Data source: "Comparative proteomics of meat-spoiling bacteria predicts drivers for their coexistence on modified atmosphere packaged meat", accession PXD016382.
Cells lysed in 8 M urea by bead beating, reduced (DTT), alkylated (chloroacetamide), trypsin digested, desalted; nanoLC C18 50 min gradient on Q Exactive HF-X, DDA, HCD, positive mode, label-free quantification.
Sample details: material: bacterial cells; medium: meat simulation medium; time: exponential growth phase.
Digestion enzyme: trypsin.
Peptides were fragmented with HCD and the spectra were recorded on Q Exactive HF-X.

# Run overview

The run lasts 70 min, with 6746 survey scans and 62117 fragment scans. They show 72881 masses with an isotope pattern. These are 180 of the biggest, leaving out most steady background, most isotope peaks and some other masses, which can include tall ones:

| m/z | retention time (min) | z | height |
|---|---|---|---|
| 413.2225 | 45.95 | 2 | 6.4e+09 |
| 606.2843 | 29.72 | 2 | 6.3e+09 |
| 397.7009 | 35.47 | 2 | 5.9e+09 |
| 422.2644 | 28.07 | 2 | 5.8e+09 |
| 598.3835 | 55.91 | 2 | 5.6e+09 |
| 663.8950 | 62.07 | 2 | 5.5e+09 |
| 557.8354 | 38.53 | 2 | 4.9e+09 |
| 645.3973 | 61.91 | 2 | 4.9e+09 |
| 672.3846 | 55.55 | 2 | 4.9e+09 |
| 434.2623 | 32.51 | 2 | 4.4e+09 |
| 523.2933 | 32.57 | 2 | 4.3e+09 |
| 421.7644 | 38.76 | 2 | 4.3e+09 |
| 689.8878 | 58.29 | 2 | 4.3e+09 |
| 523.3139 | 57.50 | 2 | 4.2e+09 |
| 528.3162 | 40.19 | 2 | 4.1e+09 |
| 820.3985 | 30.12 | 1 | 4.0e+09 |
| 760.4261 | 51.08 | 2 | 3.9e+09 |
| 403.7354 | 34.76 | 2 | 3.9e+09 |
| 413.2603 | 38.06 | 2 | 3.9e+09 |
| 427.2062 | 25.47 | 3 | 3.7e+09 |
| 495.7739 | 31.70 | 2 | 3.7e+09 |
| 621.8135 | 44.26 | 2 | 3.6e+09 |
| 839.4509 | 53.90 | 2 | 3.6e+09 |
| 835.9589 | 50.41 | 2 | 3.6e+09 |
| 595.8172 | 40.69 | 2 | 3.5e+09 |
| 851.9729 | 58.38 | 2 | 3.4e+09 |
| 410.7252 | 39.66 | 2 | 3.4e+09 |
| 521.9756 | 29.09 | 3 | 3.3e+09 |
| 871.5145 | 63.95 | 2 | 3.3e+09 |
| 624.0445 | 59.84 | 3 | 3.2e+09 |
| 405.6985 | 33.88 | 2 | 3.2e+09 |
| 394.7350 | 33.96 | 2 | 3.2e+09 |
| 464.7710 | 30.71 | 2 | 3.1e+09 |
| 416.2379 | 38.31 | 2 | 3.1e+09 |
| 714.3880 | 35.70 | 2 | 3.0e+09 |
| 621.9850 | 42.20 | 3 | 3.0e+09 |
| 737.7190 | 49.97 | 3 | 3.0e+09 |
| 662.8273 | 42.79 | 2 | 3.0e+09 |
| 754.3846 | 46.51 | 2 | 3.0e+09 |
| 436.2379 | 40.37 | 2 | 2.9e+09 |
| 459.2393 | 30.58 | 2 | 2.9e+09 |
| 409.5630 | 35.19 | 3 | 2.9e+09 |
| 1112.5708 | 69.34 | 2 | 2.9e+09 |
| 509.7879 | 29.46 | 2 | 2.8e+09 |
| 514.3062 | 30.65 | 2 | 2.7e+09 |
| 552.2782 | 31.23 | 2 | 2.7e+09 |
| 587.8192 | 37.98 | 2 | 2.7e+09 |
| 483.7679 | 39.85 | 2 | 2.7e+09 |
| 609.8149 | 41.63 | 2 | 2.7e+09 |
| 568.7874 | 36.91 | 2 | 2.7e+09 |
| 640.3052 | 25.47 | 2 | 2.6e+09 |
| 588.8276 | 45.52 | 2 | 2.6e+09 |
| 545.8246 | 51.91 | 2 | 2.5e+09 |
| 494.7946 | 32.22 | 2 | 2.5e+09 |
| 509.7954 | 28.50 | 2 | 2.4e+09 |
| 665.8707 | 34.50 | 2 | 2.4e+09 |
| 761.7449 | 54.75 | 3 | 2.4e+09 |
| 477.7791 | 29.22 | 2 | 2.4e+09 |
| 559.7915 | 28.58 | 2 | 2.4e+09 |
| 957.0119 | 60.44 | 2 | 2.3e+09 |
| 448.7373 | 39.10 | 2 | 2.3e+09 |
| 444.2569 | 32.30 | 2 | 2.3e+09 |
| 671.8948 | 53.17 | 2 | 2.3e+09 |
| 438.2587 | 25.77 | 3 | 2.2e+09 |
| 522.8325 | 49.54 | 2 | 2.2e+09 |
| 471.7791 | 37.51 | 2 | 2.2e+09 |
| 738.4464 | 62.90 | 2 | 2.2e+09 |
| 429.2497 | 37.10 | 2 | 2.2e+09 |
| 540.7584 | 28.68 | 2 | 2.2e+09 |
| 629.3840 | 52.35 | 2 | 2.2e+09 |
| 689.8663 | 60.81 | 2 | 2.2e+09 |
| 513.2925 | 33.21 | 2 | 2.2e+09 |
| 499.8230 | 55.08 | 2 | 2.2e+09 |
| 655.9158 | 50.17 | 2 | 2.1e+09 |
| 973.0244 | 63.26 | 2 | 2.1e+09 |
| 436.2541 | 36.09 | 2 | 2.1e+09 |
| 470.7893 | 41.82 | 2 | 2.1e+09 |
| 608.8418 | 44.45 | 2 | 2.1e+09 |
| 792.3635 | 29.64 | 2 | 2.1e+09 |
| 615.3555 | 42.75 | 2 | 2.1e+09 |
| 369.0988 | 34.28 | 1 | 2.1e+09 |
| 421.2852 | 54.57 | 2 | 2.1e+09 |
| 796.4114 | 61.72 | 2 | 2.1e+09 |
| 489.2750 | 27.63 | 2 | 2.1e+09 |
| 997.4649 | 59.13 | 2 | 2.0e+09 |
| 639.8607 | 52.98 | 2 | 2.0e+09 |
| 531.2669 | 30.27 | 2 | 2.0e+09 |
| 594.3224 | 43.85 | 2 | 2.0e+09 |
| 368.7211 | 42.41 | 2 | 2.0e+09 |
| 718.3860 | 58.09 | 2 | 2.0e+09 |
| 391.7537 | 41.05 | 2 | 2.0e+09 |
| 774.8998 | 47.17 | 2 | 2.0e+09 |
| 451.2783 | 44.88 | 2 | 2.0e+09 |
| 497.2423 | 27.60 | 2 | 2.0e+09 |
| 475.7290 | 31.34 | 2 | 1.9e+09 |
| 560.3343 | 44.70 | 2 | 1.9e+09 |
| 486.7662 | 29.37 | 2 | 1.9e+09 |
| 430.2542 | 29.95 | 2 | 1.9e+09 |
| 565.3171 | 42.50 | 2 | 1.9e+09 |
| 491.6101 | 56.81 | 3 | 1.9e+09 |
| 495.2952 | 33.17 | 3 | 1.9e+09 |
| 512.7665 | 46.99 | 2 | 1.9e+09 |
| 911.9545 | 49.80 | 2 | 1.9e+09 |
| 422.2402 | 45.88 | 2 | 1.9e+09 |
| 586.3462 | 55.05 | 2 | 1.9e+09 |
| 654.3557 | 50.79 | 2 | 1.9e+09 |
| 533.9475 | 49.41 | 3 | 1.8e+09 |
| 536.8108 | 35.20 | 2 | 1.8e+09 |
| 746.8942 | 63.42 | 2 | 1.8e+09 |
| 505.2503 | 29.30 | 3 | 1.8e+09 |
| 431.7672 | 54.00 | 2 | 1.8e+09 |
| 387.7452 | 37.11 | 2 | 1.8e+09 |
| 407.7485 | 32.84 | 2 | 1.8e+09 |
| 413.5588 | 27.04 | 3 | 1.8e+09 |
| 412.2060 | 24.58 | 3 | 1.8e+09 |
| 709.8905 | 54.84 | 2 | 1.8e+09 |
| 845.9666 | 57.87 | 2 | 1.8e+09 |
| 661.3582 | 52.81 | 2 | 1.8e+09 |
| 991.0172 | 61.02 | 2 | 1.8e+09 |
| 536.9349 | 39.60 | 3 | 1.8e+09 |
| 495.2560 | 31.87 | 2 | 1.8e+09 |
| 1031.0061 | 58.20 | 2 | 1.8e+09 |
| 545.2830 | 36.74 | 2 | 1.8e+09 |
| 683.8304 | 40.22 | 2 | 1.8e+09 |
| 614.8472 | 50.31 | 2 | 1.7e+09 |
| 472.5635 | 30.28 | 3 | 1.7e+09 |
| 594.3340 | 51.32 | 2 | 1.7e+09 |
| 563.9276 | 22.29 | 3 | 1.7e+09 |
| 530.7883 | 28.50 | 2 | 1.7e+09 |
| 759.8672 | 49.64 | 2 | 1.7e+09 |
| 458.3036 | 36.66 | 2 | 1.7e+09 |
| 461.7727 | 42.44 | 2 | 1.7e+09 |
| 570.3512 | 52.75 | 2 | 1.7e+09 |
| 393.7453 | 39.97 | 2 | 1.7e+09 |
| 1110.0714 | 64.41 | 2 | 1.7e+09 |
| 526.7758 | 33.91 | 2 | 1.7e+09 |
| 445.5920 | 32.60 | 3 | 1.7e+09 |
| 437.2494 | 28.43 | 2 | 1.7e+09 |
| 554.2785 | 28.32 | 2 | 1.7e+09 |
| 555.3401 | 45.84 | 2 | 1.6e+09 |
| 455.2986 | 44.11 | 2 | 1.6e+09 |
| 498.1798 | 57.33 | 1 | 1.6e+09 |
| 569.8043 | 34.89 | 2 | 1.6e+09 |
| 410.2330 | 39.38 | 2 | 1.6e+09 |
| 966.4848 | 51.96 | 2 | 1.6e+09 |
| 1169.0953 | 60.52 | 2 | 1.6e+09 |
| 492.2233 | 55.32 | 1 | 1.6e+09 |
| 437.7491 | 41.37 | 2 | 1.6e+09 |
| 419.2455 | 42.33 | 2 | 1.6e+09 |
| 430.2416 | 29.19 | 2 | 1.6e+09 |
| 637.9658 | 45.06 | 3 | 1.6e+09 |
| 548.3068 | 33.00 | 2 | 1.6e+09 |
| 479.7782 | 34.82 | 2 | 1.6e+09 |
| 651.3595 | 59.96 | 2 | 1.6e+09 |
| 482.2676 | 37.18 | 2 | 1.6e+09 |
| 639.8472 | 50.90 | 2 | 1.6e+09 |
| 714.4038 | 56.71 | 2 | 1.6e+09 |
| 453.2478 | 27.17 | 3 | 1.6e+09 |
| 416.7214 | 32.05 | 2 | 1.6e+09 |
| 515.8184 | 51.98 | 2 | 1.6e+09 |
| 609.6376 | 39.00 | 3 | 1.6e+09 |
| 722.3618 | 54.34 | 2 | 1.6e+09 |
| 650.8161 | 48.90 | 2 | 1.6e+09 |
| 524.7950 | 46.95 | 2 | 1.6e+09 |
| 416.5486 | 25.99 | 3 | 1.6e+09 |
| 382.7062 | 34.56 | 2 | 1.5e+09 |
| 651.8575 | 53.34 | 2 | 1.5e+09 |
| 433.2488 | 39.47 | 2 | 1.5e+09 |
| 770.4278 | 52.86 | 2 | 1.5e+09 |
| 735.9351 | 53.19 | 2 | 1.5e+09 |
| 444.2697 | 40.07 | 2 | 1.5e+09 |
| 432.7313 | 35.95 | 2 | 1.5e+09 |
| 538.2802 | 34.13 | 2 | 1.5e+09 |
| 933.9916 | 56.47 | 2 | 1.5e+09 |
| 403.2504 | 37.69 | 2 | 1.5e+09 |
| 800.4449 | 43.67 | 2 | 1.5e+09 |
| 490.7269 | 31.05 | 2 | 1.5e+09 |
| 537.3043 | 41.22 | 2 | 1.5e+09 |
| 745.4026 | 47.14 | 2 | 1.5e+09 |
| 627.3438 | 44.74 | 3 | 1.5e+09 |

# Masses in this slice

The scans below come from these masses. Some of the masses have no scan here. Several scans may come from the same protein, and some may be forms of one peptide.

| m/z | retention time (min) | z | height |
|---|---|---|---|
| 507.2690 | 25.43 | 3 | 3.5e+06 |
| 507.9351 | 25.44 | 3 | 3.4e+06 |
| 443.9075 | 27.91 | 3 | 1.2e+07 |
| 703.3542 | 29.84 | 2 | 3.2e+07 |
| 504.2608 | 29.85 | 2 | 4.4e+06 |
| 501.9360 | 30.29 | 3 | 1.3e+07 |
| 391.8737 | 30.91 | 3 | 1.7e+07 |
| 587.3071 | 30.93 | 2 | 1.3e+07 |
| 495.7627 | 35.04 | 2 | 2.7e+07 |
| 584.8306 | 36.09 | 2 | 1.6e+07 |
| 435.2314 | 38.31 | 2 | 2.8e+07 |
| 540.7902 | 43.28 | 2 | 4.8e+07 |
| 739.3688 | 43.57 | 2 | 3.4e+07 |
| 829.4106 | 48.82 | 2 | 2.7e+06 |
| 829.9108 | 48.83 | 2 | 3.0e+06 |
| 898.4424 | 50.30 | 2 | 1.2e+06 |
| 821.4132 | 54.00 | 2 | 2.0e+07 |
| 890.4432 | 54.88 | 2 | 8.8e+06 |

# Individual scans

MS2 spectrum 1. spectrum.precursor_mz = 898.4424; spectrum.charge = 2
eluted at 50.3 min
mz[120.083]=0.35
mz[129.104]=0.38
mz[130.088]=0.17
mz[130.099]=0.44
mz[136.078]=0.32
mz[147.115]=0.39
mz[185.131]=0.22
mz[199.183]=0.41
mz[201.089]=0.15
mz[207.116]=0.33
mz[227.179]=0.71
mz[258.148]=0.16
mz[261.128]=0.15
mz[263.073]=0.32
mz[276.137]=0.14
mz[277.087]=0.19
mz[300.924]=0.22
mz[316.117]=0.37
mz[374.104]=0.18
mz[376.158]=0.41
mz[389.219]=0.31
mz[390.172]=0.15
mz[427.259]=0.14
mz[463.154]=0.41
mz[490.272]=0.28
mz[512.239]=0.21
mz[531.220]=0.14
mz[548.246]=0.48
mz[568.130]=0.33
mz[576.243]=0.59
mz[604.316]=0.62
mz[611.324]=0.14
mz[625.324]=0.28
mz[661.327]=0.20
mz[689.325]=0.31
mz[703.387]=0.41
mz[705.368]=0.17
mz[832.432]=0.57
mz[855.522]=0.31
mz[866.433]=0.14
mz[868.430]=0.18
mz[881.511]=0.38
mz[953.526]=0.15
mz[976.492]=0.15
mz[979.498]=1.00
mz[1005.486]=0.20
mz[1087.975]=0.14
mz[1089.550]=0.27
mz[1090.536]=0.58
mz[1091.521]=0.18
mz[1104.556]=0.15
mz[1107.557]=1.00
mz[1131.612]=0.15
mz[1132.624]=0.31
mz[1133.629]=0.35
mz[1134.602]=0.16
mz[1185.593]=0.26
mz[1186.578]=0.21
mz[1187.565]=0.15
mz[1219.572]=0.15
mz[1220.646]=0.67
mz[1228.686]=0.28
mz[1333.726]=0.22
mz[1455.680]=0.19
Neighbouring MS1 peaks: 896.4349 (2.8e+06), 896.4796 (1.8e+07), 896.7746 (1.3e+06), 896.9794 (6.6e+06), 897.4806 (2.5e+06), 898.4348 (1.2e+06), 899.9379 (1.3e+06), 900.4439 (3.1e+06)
Suggested sequence: AEDM(ox)LLQFEVNTNQK (high)
Source protein: Fatty acid-binding protein DegV (CKN69_04640, A0A7Z8D1B2)
Ions assigned:
ion	m/z
y1	147.115
y3	389.219
y4	490.272
y5	604.316
y6	703.387
y7	832.432
y8	979.498
y9	1107.557
y10	1220.646
y11	1333.726
b2	201.089
b3	316.117
b4	463.154
b5	576.243
b6	689.325
y1-H2O	129.104
y1-NH3	130.088
y2-NH3	258.148
y9-H2O	1089.550
y9-NH3	1090.536
b5-CH4SO	512.239
b6-CH4SO	625.324
a5	548.246
a6	661.327
internal LL-CO	199.183
internal LL	227.179
internal M(ox)L	261.128
internal DM(ox)	263.073
internal QF	276.137
internal DM(ox)L	376.158
Imm-F	120.083

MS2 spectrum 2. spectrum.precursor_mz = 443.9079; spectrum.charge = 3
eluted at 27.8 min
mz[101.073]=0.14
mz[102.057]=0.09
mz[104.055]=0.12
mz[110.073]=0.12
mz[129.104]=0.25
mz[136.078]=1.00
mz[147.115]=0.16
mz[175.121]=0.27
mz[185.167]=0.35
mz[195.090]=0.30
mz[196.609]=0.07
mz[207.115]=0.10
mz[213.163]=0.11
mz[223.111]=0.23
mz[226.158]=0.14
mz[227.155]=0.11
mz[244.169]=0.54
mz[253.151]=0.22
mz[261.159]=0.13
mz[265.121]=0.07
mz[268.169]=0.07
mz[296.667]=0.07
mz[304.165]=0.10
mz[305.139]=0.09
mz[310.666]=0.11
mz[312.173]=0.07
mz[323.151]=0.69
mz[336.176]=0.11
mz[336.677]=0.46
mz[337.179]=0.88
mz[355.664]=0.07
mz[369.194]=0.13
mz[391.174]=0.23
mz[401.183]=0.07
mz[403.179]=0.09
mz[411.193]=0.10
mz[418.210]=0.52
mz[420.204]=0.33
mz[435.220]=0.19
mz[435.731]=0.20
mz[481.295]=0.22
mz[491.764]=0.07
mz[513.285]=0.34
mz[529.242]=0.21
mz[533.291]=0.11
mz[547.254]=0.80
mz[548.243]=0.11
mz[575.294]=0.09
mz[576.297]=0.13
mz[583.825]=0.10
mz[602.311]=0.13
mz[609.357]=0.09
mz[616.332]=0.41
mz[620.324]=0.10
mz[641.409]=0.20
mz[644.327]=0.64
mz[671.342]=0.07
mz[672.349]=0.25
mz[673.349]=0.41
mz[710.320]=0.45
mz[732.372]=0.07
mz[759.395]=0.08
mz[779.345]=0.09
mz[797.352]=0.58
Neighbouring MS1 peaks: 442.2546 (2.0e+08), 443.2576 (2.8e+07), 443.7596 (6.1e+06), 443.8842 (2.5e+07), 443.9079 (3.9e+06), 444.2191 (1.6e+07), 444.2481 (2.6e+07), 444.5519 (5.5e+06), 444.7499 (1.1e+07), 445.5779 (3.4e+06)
Suggested sequence: YAIIHANDEKR (fairly high)
Source protein: Fatty acid-binding protein DegV (CKN69_04640, A0A7Z8D1B2)
Ions assigned:
ion	m/z
y1	175.121
y6	732.372
y7^2	435.220
y8^2	491.764
y10^2	583.825
a2	207.115
Imm-E	102.057
Imm-H	110.073
Imm-Y	136.078
Looks chimeric with: GHQPLSYENER, 3+, precursor 443.88. Ions: b2 195.090, y2 304.165, b3 323.151, y3 418.210, b4 420.204, b5 533.291, y4 547.254, b6 620.324, y5 710.320, y6 797.352

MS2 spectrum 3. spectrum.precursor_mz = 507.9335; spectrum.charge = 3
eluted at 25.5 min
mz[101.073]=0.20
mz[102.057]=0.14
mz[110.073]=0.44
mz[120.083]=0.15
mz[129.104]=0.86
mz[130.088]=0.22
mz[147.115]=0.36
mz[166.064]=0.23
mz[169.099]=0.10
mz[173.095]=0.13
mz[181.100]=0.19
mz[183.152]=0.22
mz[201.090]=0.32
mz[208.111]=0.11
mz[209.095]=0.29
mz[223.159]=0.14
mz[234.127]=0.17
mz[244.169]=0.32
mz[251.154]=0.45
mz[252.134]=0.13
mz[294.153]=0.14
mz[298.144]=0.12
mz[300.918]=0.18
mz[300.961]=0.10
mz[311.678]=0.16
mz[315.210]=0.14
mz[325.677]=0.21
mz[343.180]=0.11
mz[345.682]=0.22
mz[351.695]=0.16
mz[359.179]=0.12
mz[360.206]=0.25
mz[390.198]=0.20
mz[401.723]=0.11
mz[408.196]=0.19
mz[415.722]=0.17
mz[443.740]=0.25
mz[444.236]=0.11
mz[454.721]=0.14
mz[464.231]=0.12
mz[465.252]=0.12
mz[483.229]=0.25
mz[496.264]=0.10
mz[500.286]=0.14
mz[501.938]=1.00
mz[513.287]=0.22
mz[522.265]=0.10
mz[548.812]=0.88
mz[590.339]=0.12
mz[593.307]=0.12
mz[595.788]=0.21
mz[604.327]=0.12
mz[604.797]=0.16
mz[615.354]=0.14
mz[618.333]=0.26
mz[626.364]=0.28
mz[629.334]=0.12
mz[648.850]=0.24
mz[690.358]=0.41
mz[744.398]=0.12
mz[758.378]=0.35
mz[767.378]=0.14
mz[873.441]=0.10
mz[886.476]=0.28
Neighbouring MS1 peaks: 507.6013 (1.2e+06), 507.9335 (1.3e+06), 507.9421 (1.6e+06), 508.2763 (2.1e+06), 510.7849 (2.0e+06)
Suggested sequence: IHIHSNQPAEVM(ox)K selected as M+2 (fairly high)
Source protein: Fatty acid-binding protein DegV (CKN69_04640, A0A7Z8D1B2)
Ions assigned:
ion	m/z
y1	147.115
y2	294.153
y4	522.265
y5	593.307
y6	690.358
y6^2	345.682
b2	251.154
b6^2	351.695
b7^2	415.722
y1-H2O	129.104
y1-NH3	130.088
y6-CH4SO	626.364
b6-NH3^2	343.180
a2	223.159
internal PAE	298.144
Imm-Q	101.073
Imm-E	102.057
Imm-H	110.073

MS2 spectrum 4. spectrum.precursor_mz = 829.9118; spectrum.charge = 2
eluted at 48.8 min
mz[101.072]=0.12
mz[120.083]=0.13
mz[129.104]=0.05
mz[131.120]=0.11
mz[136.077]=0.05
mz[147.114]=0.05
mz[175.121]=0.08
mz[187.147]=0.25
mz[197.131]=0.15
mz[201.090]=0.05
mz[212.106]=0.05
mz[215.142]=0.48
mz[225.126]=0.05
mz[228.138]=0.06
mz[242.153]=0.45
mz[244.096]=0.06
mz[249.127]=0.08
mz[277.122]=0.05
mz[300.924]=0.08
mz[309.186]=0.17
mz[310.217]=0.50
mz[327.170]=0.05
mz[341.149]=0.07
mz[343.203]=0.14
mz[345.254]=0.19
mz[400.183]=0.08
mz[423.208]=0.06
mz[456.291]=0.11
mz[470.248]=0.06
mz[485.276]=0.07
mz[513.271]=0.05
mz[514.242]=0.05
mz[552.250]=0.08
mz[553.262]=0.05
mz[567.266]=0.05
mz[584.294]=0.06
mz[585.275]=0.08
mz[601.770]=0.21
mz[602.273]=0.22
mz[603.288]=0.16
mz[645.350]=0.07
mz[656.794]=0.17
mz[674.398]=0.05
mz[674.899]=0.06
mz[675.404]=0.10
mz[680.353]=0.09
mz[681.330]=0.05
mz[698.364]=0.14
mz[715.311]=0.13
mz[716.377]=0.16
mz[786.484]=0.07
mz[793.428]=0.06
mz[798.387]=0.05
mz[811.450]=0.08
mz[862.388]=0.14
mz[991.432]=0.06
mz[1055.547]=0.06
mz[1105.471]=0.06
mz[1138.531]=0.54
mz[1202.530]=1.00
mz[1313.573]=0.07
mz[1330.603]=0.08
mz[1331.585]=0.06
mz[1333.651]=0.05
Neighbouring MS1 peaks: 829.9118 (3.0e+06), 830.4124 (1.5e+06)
Suggested sequence: LTIQPNEFYEM(ox)TR selected as M+1 (high)
Source protein: Fatty acid-binding protein DegV (CKN69_04640, A0A7Z8D1B2)
Ions assigned:
ion	m/z
y1	175.121
y3	423.208
y4	552.250
y5	715.311
y6	862.388
y7	991.432
y8	1105.471
y9	1202.530
y9^2	601.770
y10	1330.603
b2	215.142
b4	456.291
y6-CH4SO	798.387
y9-CH4SO	1138.531
y10-NH3	1313.573
y10-H2O^2	656.794
b2-H2O	197.131
b3-H2O	310.217
a2	187.147
internal PN	212.106
internal IQ	242.153
internal NE	244.096
internal EF-CO	249.127
internal EF	277.122
internal PNE	341.149
internal TIQ	343.203
Imm-Q	101.072
Imm-F	120.083
Imm-Y	136.077
y9^2 M+1	602.273

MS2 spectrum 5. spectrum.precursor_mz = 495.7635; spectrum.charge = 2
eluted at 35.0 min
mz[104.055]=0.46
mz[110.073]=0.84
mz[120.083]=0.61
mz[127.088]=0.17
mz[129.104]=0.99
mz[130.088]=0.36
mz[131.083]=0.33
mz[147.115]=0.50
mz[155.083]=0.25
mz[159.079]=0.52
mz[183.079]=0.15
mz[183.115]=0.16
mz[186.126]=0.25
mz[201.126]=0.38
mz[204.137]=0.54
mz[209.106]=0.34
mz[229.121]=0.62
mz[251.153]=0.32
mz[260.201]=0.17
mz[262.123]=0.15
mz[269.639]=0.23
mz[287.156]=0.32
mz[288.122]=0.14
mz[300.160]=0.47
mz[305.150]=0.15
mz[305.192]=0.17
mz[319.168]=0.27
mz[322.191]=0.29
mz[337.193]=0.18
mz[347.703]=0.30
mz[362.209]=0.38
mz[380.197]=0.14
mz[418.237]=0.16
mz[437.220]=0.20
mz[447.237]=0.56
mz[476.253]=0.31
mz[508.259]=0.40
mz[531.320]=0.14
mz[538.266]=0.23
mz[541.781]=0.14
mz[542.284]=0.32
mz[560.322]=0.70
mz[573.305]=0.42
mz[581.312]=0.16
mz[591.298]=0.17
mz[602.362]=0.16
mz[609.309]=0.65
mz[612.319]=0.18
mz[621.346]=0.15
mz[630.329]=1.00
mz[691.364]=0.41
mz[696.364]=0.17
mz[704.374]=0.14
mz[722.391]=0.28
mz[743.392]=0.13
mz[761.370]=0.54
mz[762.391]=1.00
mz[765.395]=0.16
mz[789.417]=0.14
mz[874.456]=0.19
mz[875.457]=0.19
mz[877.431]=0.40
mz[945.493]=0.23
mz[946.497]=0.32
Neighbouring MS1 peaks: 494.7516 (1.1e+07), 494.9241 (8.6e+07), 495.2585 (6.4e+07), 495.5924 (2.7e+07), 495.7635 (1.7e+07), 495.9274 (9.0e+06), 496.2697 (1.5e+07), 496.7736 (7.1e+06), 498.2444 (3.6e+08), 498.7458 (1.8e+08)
Suggested sequence: LDAMIQSGR (high)
Source protein: Fatty acid-binding protein DegV (CKN69_04640, A0A7Z8D1B2)
Ions assigned:
ion	m/z
y4	447.237
y5	560.322
y6	691.364
y8	877.431
b2	229.121
b3	300.160
a2	201.126
Imm-M	104.055

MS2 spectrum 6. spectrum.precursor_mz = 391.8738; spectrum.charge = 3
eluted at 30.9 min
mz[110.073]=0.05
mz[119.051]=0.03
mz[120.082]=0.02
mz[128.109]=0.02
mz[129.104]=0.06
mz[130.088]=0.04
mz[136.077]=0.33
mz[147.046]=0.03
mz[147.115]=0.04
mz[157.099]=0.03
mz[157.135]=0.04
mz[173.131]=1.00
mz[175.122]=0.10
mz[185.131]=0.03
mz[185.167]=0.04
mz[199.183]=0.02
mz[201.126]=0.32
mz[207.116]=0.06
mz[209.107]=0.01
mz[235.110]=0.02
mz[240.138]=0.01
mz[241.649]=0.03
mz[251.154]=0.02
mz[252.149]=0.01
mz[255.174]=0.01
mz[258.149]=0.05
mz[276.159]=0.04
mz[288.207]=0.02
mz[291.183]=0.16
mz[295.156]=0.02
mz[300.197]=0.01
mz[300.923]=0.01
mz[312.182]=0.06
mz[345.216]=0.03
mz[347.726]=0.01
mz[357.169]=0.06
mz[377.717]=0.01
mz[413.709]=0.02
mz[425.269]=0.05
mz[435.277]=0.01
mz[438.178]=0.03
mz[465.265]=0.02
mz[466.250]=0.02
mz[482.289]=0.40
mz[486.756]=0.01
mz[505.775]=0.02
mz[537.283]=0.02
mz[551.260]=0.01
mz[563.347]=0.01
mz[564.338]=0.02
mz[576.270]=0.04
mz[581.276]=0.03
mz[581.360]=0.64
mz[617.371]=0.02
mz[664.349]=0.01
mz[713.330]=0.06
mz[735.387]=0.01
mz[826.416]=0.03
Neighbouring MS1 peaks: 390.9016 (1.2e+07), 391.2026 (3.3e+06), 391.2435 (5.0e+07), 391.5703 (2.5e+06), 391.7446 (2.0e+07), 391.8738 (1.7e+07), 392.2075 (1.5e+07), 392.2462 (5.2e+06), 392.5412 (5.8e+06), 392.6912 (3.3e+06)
Against scan 2, this peptide measures about 156.10 Da lighter. Shifted by that mass, divided by the ion's charge: that scan's y6 to 576.270 (y5 here), y7^2 to 357.169 (y6^2 here), y8^2 to 413.709 (y7^2 here), y10^2 to 505.775 (y9^2 here).
Suggested sequence: YAIIHANDEK (high)
Source protein: Fatty acid-binding protein DegV (CKN69_04640, A0A7Z8D1B2)
Ions assigned:
ion	m/z
y1	147.115
y2	276.159
y5	576.270
y6	713.330
y6^2	357.169
y7	826.416
y7^2	413.709
y9^2	505.775
b2	235.110
y1-H2O	129.104
y1-NH3	130.088
y2-H2O	258.149
a2	207.116
Imm-H	110.073
Imm-Y	136.077
Looks chimeric with: SIVGLHR, 2+, precursor 391.24. Ions: y1 175.122, b2 201.126, b3 300.197, y2 312.182, y3 425.269, y4 482.289, y5 581.360

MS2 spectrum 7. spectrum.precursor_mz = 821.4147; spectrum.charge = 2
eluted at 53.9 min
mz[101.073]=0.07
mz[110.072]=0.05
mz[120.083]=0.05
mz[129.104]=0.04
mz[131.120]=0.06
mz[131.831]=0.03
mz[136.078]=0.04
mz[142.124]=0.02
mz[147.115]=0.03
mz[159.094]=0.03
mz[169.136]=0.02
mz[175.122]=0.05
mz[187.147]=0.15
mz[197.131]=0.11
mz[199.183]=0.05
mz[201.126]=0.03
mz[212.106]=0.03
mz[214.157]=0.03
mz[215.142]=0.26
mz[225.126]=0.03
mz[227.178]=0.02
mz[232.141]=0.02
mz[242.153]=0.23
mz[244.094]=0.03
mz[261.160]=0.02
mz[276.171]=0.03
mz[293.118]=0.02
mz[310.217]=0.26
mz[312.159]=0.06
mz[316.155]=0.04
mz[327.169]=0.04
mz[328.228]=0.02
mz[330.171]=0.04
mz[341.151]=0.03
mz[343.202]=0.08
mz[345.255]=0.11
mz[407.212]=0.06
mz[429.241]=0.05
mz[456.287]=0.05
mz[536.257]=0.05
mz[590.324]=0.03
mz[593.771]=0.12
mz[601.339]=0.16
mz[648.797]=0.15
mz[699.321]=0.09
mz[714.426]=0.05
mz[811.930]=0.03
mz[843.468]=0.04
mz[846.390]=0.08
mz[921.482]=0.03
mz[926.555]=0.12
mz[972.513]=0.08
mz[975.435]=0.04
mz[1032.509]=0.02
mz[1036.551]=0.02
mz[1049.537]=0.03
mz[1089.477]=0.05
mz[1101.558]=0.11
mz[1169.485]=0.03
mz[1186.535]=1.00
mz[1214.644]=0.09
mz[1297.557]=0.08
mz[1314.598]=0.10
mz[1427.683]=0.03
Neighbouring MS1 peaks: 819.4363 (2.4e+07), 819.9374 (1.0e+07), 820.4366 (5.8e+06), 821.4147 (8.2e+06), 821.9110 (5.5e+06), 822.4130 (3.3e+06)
Suggested sequence: LTIQPNEFYEMTR (high)
Source protein: Fatty acid-binding protein DegV (CKN69_04640, A0A7Z8D1B2)
Ions assigned:
ion	m/z
y1	175.122
y2	276.171
y3	407.212
y4	536.257
y5	699.321
y6	846.390
y7	975.435
y8	1089.477
y9	1186.535
y9^2	593.771
y10	1314.598
y11	1427.683
b2	215.142
b3	328.228
b4	456.287
y10-H2O^2	648.797
b2-H2O	197.131
b3-H2O	310.217
a2	187.147
internal PN	212.106
internal IQ-CO	214.157
internal IQ	242.153
internal NE	244.094
internal YE	293.118
internal PNE	341.151
internal TIQ	343.202
Imm-Q	101.073
Imm-F	120.083
Imm-Y	136.078
Looks chimeric with: ISEVLEEEIPSELR, 2+, precursor 821.94. Ions: b2 201.126, b3 330.171, b4 429.241, y5 601.339, y6 714.426, y7 843.468, y8 972.513, y9 1101.558, y10 1214.644

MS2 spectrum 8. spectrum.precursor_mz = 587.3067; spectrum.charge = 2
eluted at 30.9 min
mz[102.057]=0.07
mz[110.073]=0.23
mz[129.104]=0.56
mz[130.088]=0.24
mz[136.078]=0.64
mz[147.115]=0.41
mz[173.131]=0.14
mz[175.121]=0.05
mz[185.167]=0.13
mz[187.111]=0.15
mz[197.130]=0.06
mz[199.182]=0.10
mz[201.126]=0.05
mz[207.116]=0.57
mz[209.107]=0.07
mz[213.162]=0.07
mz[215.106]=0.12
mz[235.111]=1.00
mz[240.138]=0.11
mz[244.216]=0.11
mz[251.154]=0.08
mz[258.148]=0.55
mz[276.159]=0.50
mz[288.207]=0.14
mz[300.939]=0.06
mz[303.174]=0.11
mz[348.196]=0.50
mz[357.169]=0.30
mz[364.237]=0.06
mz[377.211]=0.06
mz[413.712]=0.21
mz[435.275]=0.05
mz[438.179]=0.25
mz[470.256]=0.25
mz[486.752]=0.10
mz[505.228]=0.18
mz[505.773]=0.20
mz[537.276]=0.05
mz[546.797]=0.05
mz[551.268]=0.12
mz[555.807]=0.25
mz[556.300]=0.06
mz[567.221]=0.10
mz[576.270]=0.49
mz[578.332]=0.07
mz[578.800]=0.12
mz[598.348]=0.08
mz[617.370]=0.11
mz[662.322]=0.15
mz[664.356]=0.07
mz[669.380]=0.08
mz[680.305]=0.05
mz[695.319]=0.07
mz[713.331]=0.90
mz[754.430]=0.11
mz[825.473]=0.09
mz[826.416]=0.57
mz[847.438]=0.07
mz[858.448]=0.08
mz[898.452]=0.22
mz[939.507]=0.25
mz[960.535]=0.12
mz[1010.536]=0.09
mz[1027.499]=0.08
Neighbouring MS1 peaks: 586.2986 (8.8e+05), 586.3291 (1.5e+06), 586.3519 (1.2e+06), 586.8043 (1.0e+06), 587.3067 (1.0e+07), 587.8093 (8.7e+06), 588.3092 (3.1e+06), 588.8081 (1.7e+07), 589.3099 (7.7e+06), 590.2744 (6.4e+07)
The same neutral mass as scan 6, at another charge and at about the same time. Shared peaks include scan 6's y1, y2, y5, y6, y6^2, y7, y7^2 and y9^2.
Suggested sequence: YAIIHANDEK (high)
Source protein: Fatty acid-binding protein DegV (CKN69_04640, A0A7Z8D1B2)
Ions assigned:
ion	m/z
y1	147.115
y2	276.159
y4	505.228
y5	576.270
y6	713.331
y6^2	357.169
y7	826.416
y7^2	413.712
y8	939.507
y8^2	470.256
y9	1010.536
y9^2	505.773
b2	235.111
b3	348.196
b5	598.348
b6	669.380
b8	898.452
b9	1027.499
y1-H2O	129.104
y1-NH3	130.088
y2-H2O	258.148
y6-H2O	695.319
a2	207.116
internal HA	209.107
internal IH	251.154
internal IIH	364.237
internal AIIH	435.275
internal HAND	438.179
Imm-E	102.057
Imm-H	110.073
Imm-Y	136.078

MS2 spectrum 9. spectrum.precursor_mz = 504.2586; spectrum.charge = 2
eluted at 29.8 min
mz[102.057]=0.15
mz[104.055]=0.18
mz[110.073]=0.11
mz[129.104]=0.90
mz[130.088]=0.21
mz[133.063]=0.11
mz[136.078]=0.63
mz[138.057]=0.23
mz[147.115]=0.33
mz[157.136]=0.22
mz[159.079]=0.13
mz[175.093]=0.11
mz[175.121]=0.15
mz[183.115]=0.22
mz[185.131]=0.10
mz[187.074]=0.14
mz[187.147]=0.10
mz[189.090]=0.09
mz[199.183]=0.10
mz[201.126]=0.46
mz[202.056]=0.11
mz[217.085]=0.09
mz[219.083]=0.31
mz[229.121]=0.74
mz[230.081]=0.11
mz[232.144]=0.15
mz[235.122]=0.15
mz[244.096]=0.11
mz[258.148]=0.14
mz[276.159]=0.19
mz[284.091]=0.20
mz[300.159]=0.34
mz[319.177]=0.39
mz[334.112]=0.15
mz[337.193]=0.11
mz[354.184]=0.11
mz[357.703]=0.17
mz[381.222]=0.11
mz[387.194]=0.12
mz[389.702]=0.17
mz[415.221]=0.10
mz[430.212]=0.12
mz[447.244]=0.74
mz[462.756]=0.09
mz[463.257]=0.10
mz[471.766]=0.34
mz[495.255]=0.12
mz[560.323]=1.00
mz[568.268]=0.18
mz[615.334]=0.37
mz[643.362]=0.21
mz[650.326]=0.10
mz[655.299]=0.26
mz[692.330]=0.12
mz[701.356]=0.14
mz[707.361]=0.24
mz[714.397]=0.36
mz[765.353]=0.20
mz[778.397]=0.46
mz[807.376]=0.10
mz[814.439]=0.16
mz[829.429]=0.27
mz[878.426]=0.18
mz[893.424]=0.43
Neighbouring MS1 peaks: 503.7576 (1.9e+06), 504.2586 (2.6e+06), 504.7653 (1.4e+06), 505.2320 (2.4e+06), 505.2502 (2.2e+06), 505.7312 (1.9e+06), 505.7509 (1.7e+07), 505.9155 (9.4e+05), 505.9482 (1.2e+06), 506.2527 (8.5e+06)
Suggested sequence: LDAM(ox)IQSGR selected as M+1 (high)
Source protein: Fatty acid-binding protein DegV (CKN69_04640, A0A7Z8D1B2)
Ions assigned:
ion	m/z
y1	175.121
y2	232.144
y3	319.177
y5	560.323
y6	707.361
y6^2	354.184
y7	778.397
y7^2	389.702
y8	893.424
b2	229.121
b3	300.159
y4-NH3	430.212
y6-CH4SO	643.362
y7-CH4SO	714.397
y7-CH4SO^2	357.703
y8-CH4SO	829.429
a2	201.126
internal DAM(ox)	334.112
Imm-M	104.055

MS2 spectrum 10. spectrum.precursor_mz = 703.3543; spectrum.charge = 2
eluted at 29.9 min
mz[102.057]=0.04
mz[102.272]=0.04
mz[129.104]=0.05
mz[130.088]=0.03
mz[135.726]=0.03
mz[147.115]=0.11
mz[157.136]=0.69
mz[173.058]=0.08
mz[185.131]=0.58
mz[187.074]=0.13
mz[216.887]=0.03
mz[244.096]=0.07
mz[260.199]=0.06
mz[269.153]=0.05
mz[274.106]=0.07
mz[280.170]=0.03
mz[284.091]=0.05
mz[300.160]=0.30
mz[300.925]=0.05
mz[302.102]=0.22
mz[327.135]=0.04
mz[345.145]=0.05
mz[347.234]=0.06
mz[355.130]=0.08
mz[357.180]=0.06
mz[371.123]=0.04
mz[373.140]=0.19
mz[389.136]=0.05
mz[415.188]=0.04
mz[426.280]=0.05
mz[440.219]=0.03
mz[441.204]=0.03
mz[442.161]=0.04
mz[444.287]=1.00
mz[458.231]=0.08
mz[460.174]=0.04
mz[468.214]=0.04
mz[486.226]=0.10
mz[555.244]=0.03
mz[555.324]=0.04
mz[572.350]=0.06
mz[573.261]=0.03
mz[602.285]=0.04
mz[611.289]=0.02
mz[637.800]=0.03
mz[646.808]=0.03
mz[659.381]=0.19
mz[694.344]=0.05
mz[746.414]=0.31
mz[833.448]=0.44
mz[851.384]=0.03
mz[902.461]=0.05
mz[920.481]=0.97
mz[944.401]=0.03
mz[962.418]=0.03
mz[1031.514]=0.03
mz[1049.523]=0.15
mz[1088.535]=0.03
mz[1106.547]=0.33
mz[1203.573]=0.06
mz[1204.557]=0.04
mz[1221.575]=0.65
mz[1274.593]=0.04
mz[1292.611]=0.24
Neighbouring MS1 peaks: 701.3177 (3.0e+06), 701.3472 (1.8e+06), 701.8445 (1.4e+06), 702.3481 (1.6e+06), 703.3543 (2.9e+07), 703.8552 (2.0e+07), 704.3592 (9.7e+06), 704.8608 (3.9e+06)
Suggested sequence: IADGESSSSQPSLK (high)
Source protein: Fatty acid-binding protein DegV (CKN69_04640, A0A7Z8D1B2)
Ions assigned:
ion	m/z
y1	147.115
y2	260.199
y3	347.234
y4	444.287
y5	572.350
y6	659.381
y7	746.414
y8	833.448
y9	920.481
y10	1049.523
y11	1106.547
y12	1221.575
y12^2	611.289
y13	1292.611
y13^2	646.808
b2	185.131
b3	300.160
b4	357.180
b5	486.226
b6	573.261
b10	962.418
y1-H2O	129.104
y1-NH3	130.088
y4-H2O	426.280
y5-NH3	555.324
y10-H2O	1031.514
y11-H2O	1088.535
y12-H2O	1203.573
y12-NH3	1204.557
y12-H2O^2	602.285
y13-H2O	1274.593
y13-H2O^2	637.800
b5-H2O	468.214
b6-H2O	555.244
b10-H2O	944.401
a2	157.136
a5	458.231
precursor-H2O^2	694.344
internal DG	173.058
internal AD	187.074
internal ADG	244.096
internal GES	274.106
internal DGE-H2O	284.091
internal DGE	302.102
internal ADGE	373.140
internal DGES	389.136
Imm-E	102.057

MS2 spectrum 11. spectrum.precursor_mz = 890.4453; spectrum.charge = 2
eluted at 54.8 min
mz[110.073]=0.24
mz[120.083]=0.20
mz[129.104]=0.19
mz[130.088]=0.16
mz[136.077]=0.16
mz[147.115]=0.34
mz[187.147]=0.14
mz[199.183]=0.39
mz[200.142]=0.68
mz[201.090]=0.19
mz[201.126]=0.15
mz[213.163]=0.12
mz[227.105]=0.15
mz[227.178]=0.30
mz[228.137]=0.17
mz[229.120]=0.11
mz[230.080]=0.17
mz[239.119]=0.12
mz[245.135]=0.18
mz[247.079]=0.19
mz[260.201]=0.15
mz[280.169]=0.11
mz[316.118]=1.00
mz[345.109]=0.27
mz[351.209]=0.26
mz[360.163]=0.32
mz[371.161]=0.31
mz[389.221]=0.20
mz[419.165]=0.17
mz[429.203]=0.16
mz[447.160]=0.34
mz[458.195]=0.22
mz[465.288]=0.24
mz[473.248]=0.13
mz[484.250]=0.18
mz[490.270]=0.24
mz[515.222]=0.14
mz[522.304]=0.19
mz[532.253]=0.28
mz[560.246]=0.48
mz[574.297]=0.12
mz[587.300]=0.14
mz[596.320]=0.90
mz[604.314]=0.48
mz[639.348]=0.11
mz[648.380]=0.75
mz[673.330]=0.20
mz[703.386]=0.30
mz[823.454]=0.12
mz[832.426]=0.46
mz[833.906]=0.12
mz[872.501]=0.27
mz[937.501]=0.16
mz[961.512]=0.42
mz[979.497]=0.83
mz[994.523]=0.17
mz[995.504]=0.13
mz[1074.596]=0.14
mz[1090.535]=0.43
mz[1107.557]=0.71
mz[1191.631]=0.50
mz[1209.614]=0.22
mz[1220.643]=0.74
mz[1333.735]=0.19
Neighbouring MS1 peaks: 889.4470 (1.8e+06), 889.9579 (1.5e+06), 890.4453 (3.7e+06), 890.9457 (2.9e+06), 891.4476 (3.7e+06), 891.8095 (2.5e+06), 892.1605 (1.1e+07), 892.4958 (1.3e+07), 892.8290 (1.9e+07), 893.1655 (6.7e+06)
Against scan 1, this peptide measures about 15.99 Da lighter. Shared peaks include scan 1's y4, y5, y6, y7, y8, y9, y10 and y11. Moved by the same mass: scan 1's b4 to 447.160, b5 to 560.246, b6 to 673.330.
Suggested sequence: AEDMLLQFEVNTNQK (high)
Source protein: Fatty acid-binding protein DegV (CKN69_04640, A0A7Z8D1B2)
Ions assigned:
ion	m/z
y1	147.115
y3	389.221
y4	490.270
y5	604.314
y6	703.386
y7	832.426
y8	979.497
y9	1107.557
y10	1220.643
y11	1333.735
b2	201.090
b3	316.118
b4	447.160
b5	560.246
b6	673.330
y1-H2O	129.104
y1-NH3	130.088
y9-NH3	1090.535
a4	419.165
a5	532.253
internal LL-CO	199.183
internal EV-CO	201.126
internal LL	227.178
internal EV	229.120
internal ML	245.135
internal DM	247.079
internal DML	360.163
internal DMLL	473.248
Imm-F	120.083

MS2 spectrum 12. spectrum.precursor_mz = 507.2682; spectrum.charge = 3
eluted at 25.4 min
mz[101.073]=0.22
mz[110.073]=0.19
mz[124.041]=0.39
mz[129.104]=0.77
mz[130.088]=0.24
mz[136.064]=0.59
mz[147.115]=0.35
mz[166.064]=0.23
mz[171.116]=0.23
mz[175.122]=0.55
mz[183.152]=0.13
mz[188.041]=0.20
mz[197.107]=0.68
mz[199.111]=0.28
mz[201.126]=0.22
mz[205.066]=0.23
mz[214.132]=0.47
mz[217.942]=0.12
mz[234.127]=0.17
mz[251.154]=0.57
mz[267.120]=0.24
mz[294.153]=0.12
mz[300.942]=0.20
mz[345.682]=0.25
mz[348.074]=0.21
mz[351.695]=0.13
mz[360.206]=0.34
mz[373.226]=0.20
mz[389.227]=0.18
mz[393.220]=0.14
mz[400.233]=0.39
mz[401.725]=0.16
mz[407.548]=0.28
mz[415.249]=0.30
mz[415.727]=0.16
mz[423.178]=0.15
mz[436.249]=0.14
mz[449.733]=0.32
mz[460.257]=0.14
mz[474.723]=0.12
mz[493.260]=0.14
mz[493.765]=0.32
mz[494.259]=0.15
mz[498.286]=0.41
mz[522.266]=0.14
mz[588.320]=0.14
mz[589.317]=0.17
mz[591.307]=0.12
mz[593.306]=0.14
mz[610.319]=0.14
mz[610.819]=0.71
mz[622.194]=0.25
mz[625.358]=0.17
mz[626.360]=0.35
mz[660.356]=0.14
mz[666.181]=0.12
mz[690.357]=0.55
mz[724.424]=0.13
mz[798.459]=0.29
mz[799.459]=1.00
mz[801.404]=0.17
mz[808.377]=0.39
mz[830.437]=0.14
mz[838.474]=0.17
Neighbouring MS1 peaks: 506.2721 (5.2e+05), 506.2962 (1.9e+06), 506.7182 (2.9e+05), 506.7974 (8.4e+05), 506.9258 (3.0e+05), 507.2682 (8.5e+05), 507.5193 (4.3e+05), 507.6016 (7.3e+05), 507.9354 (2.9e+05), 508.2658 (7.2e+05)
Suggested sequence: IHIHSNQPAEVM(ox)K (high)
Source protein: Fatty acid-binding protein DegV (CKN69_04640, A0A7Z8D1B2)
Ions assigned:
ion	m/z
y1	147.115
y2	294.153
y3	393.220
y4	522.266
y5	593.306
y6	690.357
y6^2	345.682
b2	251.154
b6^2	351.695
b7	830.437
b7^2	415.727
y1-H2O	129.104
y1-NH3	130.088
y6-CH4SO	626.360
Imm-Q	101.073
Imm-H	110.073

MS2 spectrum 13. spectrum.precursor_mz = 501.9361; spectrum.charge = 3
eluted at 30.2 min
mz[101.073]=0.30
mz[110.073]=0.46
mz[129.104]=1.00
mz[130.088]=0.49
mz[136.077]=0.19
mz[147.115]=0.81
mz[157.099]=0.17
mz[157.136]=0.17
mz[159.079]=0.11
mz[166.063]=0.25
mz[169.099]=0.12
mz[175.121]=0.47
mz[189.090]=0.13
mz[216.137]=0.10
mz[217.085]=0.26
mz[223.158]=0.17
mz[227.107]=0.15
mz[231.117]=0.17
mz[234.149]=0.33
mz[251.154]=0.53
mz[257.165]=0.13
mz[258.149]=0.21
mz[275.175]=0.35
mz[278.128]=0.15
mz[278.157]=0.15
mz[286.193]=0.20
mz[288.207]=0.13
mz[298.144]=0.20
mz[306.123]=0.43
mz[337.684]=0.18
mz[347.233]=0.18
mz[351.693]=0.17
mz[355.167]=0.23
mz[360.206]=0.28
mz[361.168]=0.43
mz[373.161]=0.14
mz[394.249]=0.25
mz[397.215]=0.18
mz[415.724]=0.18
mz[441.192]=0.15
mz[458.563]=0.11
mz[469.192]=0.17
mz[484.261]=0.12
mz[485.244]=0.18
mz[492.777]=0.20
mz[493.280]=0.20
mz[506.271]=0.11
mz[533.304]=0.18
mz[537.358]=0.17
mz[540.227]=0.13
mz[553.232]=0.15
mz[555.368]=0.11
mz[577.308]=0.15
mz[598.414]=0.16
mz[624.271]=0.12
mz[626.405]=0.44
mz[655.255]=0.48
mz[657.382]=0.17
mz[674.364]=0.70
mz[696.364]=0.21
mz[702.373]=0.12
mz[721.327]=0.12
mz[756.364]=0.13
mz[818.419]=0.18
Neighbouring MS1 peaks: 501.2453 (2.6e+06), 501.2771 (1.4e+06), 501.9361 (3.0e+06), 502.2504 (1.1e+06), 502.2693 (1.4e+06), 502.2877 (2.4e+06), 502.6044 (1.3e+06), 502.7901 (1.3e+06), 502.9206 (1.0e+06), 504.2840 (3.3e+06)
Compared with scan 12, the neutral mass is about 16.00 Da lighter. Shared peaks include scan 12's b2, b6^2, b7^2 and y1. Shifted by that mass, divided by the ion's charge: scan 12's y2 to 278.157, y4 to 506.271, y5 to 577.308, y6 to 674.364, y6^2 to 337.684.
Suggested sequence: IHIHSNQPAEVMK (high)
Source protein: Fatty acid-binding protein DegV (CKN69_04640, A0A7Z8D1B2)
Ions assigned:
ion	m/z
y1	147.115
y2	278.157
y4	506.271
y5	577.308
y6	674.364
y6^2	337.684
b2	251.154
b6	702.373
b6^2	351.693
b7^2	415.724
y1-H2O	129.104
y1-NH3	130.088
a2	223.158
internal PAE	298.144
internal PAEV	397.215
Imm-Q	101.073
Imm-H	110.073

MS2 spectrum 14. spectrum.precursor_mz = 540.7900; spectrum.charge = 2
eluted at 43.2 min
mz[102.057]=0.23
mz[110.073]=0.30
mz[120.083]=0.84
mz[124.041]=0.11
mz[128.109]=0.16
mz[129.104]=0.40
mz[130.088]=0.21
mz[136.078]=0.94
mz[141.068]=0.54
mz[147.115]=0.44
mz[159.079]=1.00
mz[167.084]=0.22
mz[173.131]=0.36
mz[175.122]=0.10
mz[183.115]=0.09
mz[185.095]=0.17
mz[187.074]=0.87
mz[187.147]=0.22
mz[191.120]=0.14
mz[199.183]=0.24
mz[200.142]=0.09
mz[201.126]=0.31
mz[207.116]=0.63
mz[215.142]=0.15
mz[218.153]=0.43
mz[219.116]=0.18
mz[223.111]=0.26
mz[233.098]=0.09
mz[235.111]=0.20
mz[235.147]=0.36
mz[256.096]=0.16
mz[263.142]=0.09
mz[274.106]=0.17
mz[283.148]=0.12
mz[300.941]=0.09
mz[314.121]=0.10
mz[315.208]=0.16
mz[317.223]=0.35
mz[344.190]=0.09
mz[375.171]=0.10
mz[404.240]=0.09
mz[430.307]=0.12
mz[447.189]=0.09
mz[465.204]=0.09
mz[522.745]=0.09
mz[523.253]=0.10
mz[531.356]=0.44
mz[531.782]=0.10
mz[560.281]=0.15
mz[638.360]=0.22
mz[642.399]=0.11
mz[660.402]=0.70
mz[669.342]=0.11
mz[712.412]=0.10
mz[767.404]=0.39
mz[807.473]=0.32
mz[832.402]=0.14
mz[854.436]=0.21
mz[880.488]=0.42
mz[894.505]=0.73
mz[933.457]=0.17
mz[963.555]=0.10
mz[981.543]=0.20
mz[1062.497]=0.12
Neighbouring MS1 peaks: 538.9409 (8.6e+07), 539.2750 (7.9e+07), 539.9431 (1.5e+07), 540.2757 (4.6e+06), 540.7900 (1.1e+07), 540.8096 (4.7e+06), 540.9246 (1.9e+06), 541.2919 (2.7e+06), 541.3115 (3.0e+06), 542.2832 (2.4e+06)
Suggested sequence: GESFETIVAK (high)
Source protein: Fatty acid-binding protein DegV (CKN69_04640, A0A7Z8D1B2)
Ions assigned:
ion	m/z
y1	147.115
y2	218.153
y3	317.223
y4	430.307
y5	531.356
y6	660.402
y7	807.473
y7^2	404.240
y8	894.505
b2	187.074
b3	274.106
y1-H2O	129.104
y1-NH3	130.088
y2-H2O	200.142
y2-NH3	201.126
b3-H2O	256.096
a2	159.079
precursor-H2O^2	531.782
internal TI-CO	187.147
internal SF-CO	207.116
internal TI	215.142
internal SF	235.111
internal SFET	465.204
Imm-E	102.057
Imm-F	120.083
Looks chimeric with: VTIETNYLK, 2+, precursor 540.81. Ions: y5 638.360, y6 767.404, y7 880.488, y8 981.543

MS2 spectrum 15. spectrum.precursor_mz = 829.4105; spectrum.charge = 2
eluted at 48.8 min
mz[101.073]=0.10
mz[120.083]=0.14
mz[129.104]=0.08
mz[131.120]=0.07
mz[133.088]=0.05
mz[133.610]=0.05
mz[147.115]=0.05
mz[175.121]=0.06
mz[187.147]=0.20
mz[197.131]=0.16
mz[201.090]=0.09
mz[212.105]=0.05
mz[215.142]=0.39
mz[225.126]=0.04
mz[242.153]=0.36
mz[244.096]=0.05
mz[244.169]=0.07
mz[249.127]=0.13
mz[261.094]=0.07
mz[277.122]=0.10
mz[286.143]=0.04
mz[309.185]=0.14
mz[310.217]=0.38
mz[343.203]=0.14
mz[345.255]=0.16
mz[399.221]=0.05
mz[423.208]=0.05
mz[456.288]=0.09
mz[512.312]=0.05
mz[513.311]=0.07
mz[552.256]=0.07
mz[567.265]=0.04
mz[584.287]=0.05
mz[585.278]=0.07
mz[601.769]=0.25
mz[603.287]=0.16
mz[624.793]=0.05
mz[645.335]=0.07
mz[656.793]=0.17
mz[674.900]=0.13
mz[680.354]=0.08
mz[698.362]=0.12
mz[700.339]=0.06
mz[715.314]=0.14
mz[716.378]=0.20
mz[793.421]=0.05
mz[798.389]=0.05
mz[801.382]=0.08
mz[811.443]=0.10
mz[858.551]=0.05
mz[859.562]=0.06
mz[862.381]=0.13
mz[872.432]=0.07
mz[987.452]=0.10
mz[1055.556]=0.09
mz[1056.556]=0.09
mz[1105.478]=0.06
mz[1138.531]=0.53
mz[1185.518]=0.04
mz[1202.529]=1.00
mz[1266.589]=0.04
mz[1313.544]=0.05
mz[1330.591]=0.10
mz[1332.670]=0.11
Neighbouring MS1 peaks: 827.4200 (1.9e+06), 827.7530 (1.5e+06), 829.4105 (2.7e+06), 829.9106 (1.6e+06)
Compared with scan 7, the neutral mass is about 15.99 Da heavier. Recurring here: scan 7's b2, b4 and y1. Shifted by that mass: scan 7's y3 to 423.208, y4 to 552.256, y5 to 715.314, y6 to 862.381, y8 to 1105.478.
Suggested sequence: LTIQPNEFYEM(ox)TR (high)
Source protein: Fatty acid-binding protein DegV (CKN69_04640, A0A7Z8D1B2)
Ions assigned:
ion	m/z
y1	175.121
y3	423.208
y4	552.256
y5	715.314
y6	862.381
y8	1105.478
y9	1202.529
y9^2	601.769
y10	1330.591
b2	215.142
b4	456.288
y6-CH4SO	798.389
y9-CH4SO	1138.531
y10-CH4SO	1266.589
y10-H2O^2	656.793
b2-H2O	197.131
b3-H2O	310.217
a2	187.147
internal PN	212.105
internal IQ	242.153
internal NE	244.096
internal EF-CO	249.127
internal EF	277.122
internal TIQ	343.203
Imm-Q	101.073
Imm-F	120.083

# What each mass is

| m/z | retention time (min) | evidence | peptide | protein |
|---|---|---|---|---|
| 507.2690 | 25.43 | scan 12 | IHIHSNQPAEVM(ox)K | Fatty acid-binding protein DegV (A0A7Z8D1B2) |
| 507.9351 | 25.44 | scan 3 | IHIHSNQPAEVM(ox)K selected as M+2 | Fatty acid-binding protein DegV (A0A7Z8D1B2) |
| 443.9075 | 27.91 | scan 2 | YAIIHANDEKR | Fatty acid-binding protein DegV (A0A7Z8D1B2) |
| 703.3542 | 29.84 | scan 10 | IADGESSSSQPSLK | Fatty acid-binding protein DegV (A0A7Z8D1B2) |
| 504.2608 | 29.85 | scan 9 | LDAM(ox)IQSGR selected as M+1 | Fatty acid-binding protein DegV (A0A7Z8D1B2) |
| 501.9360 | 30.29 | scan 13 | IHIHSNQPAEVMK | Fatty acid-binding protein DegV (A0A7Z8D1B2) |
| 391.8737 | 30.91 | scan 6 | YAIIHANDEK | Fatty acid-binding protein DegV (A0A7Z8D1B2) |
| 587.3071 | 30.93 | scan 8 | YAIIHANDEK | Fatty acid-binding protein DegV (A0A7Z8D1B2) |
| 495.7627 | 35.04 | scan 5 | LDAMIQSGR | Fatty acid-binding protein DegV (A0A7Z8D1B2) |
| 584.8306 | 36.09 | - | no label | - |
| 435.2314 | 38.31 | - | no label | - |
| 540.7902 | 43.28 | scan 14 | GESFETIVAK | Fatty acid-binding protein DegV (A0A7Z8D1B2) |
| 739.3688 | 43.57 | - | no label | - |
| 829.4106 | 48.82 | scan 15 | LTIQPNEFYEM(ox)TR | Fatty acid-binding protein DegV (A0A7Z8D1B2) |
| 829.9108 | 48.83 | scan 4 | LTIQPNEFYEM(ox)TR selected as M+1 | Fatty acid-binding protein DegV (A0A7Z8D1B2) |
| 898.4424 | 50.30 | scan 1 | AEDM(ox)LLQFEVNTNQK | Fatty acid-binding protein DegV (A0A7Z8D1B2) |
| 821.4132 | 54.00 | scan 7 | LTIQPNEFYEMTR | Fatty acid-binding protein DegV (A0A7Z8D1B2) |
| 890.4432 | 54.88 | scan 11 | AEDMLLQFEVNTNQK | Fatty acid-binding protein DegV (A0A7Z8D1B2) |

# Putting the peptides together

- Scans 1, 2, 3, 4, 5, 6, 7, 8, 9, 10, 11, 12, 13, 14 and 15: 8 peptides of Fatty acid-binding protein DegV (CKN69_04640, A0A7Z8D1B2). These scans cover residues 276-288, 301-315, 356-382, 454-463, 480-488 and 546-556 of its 605 residues.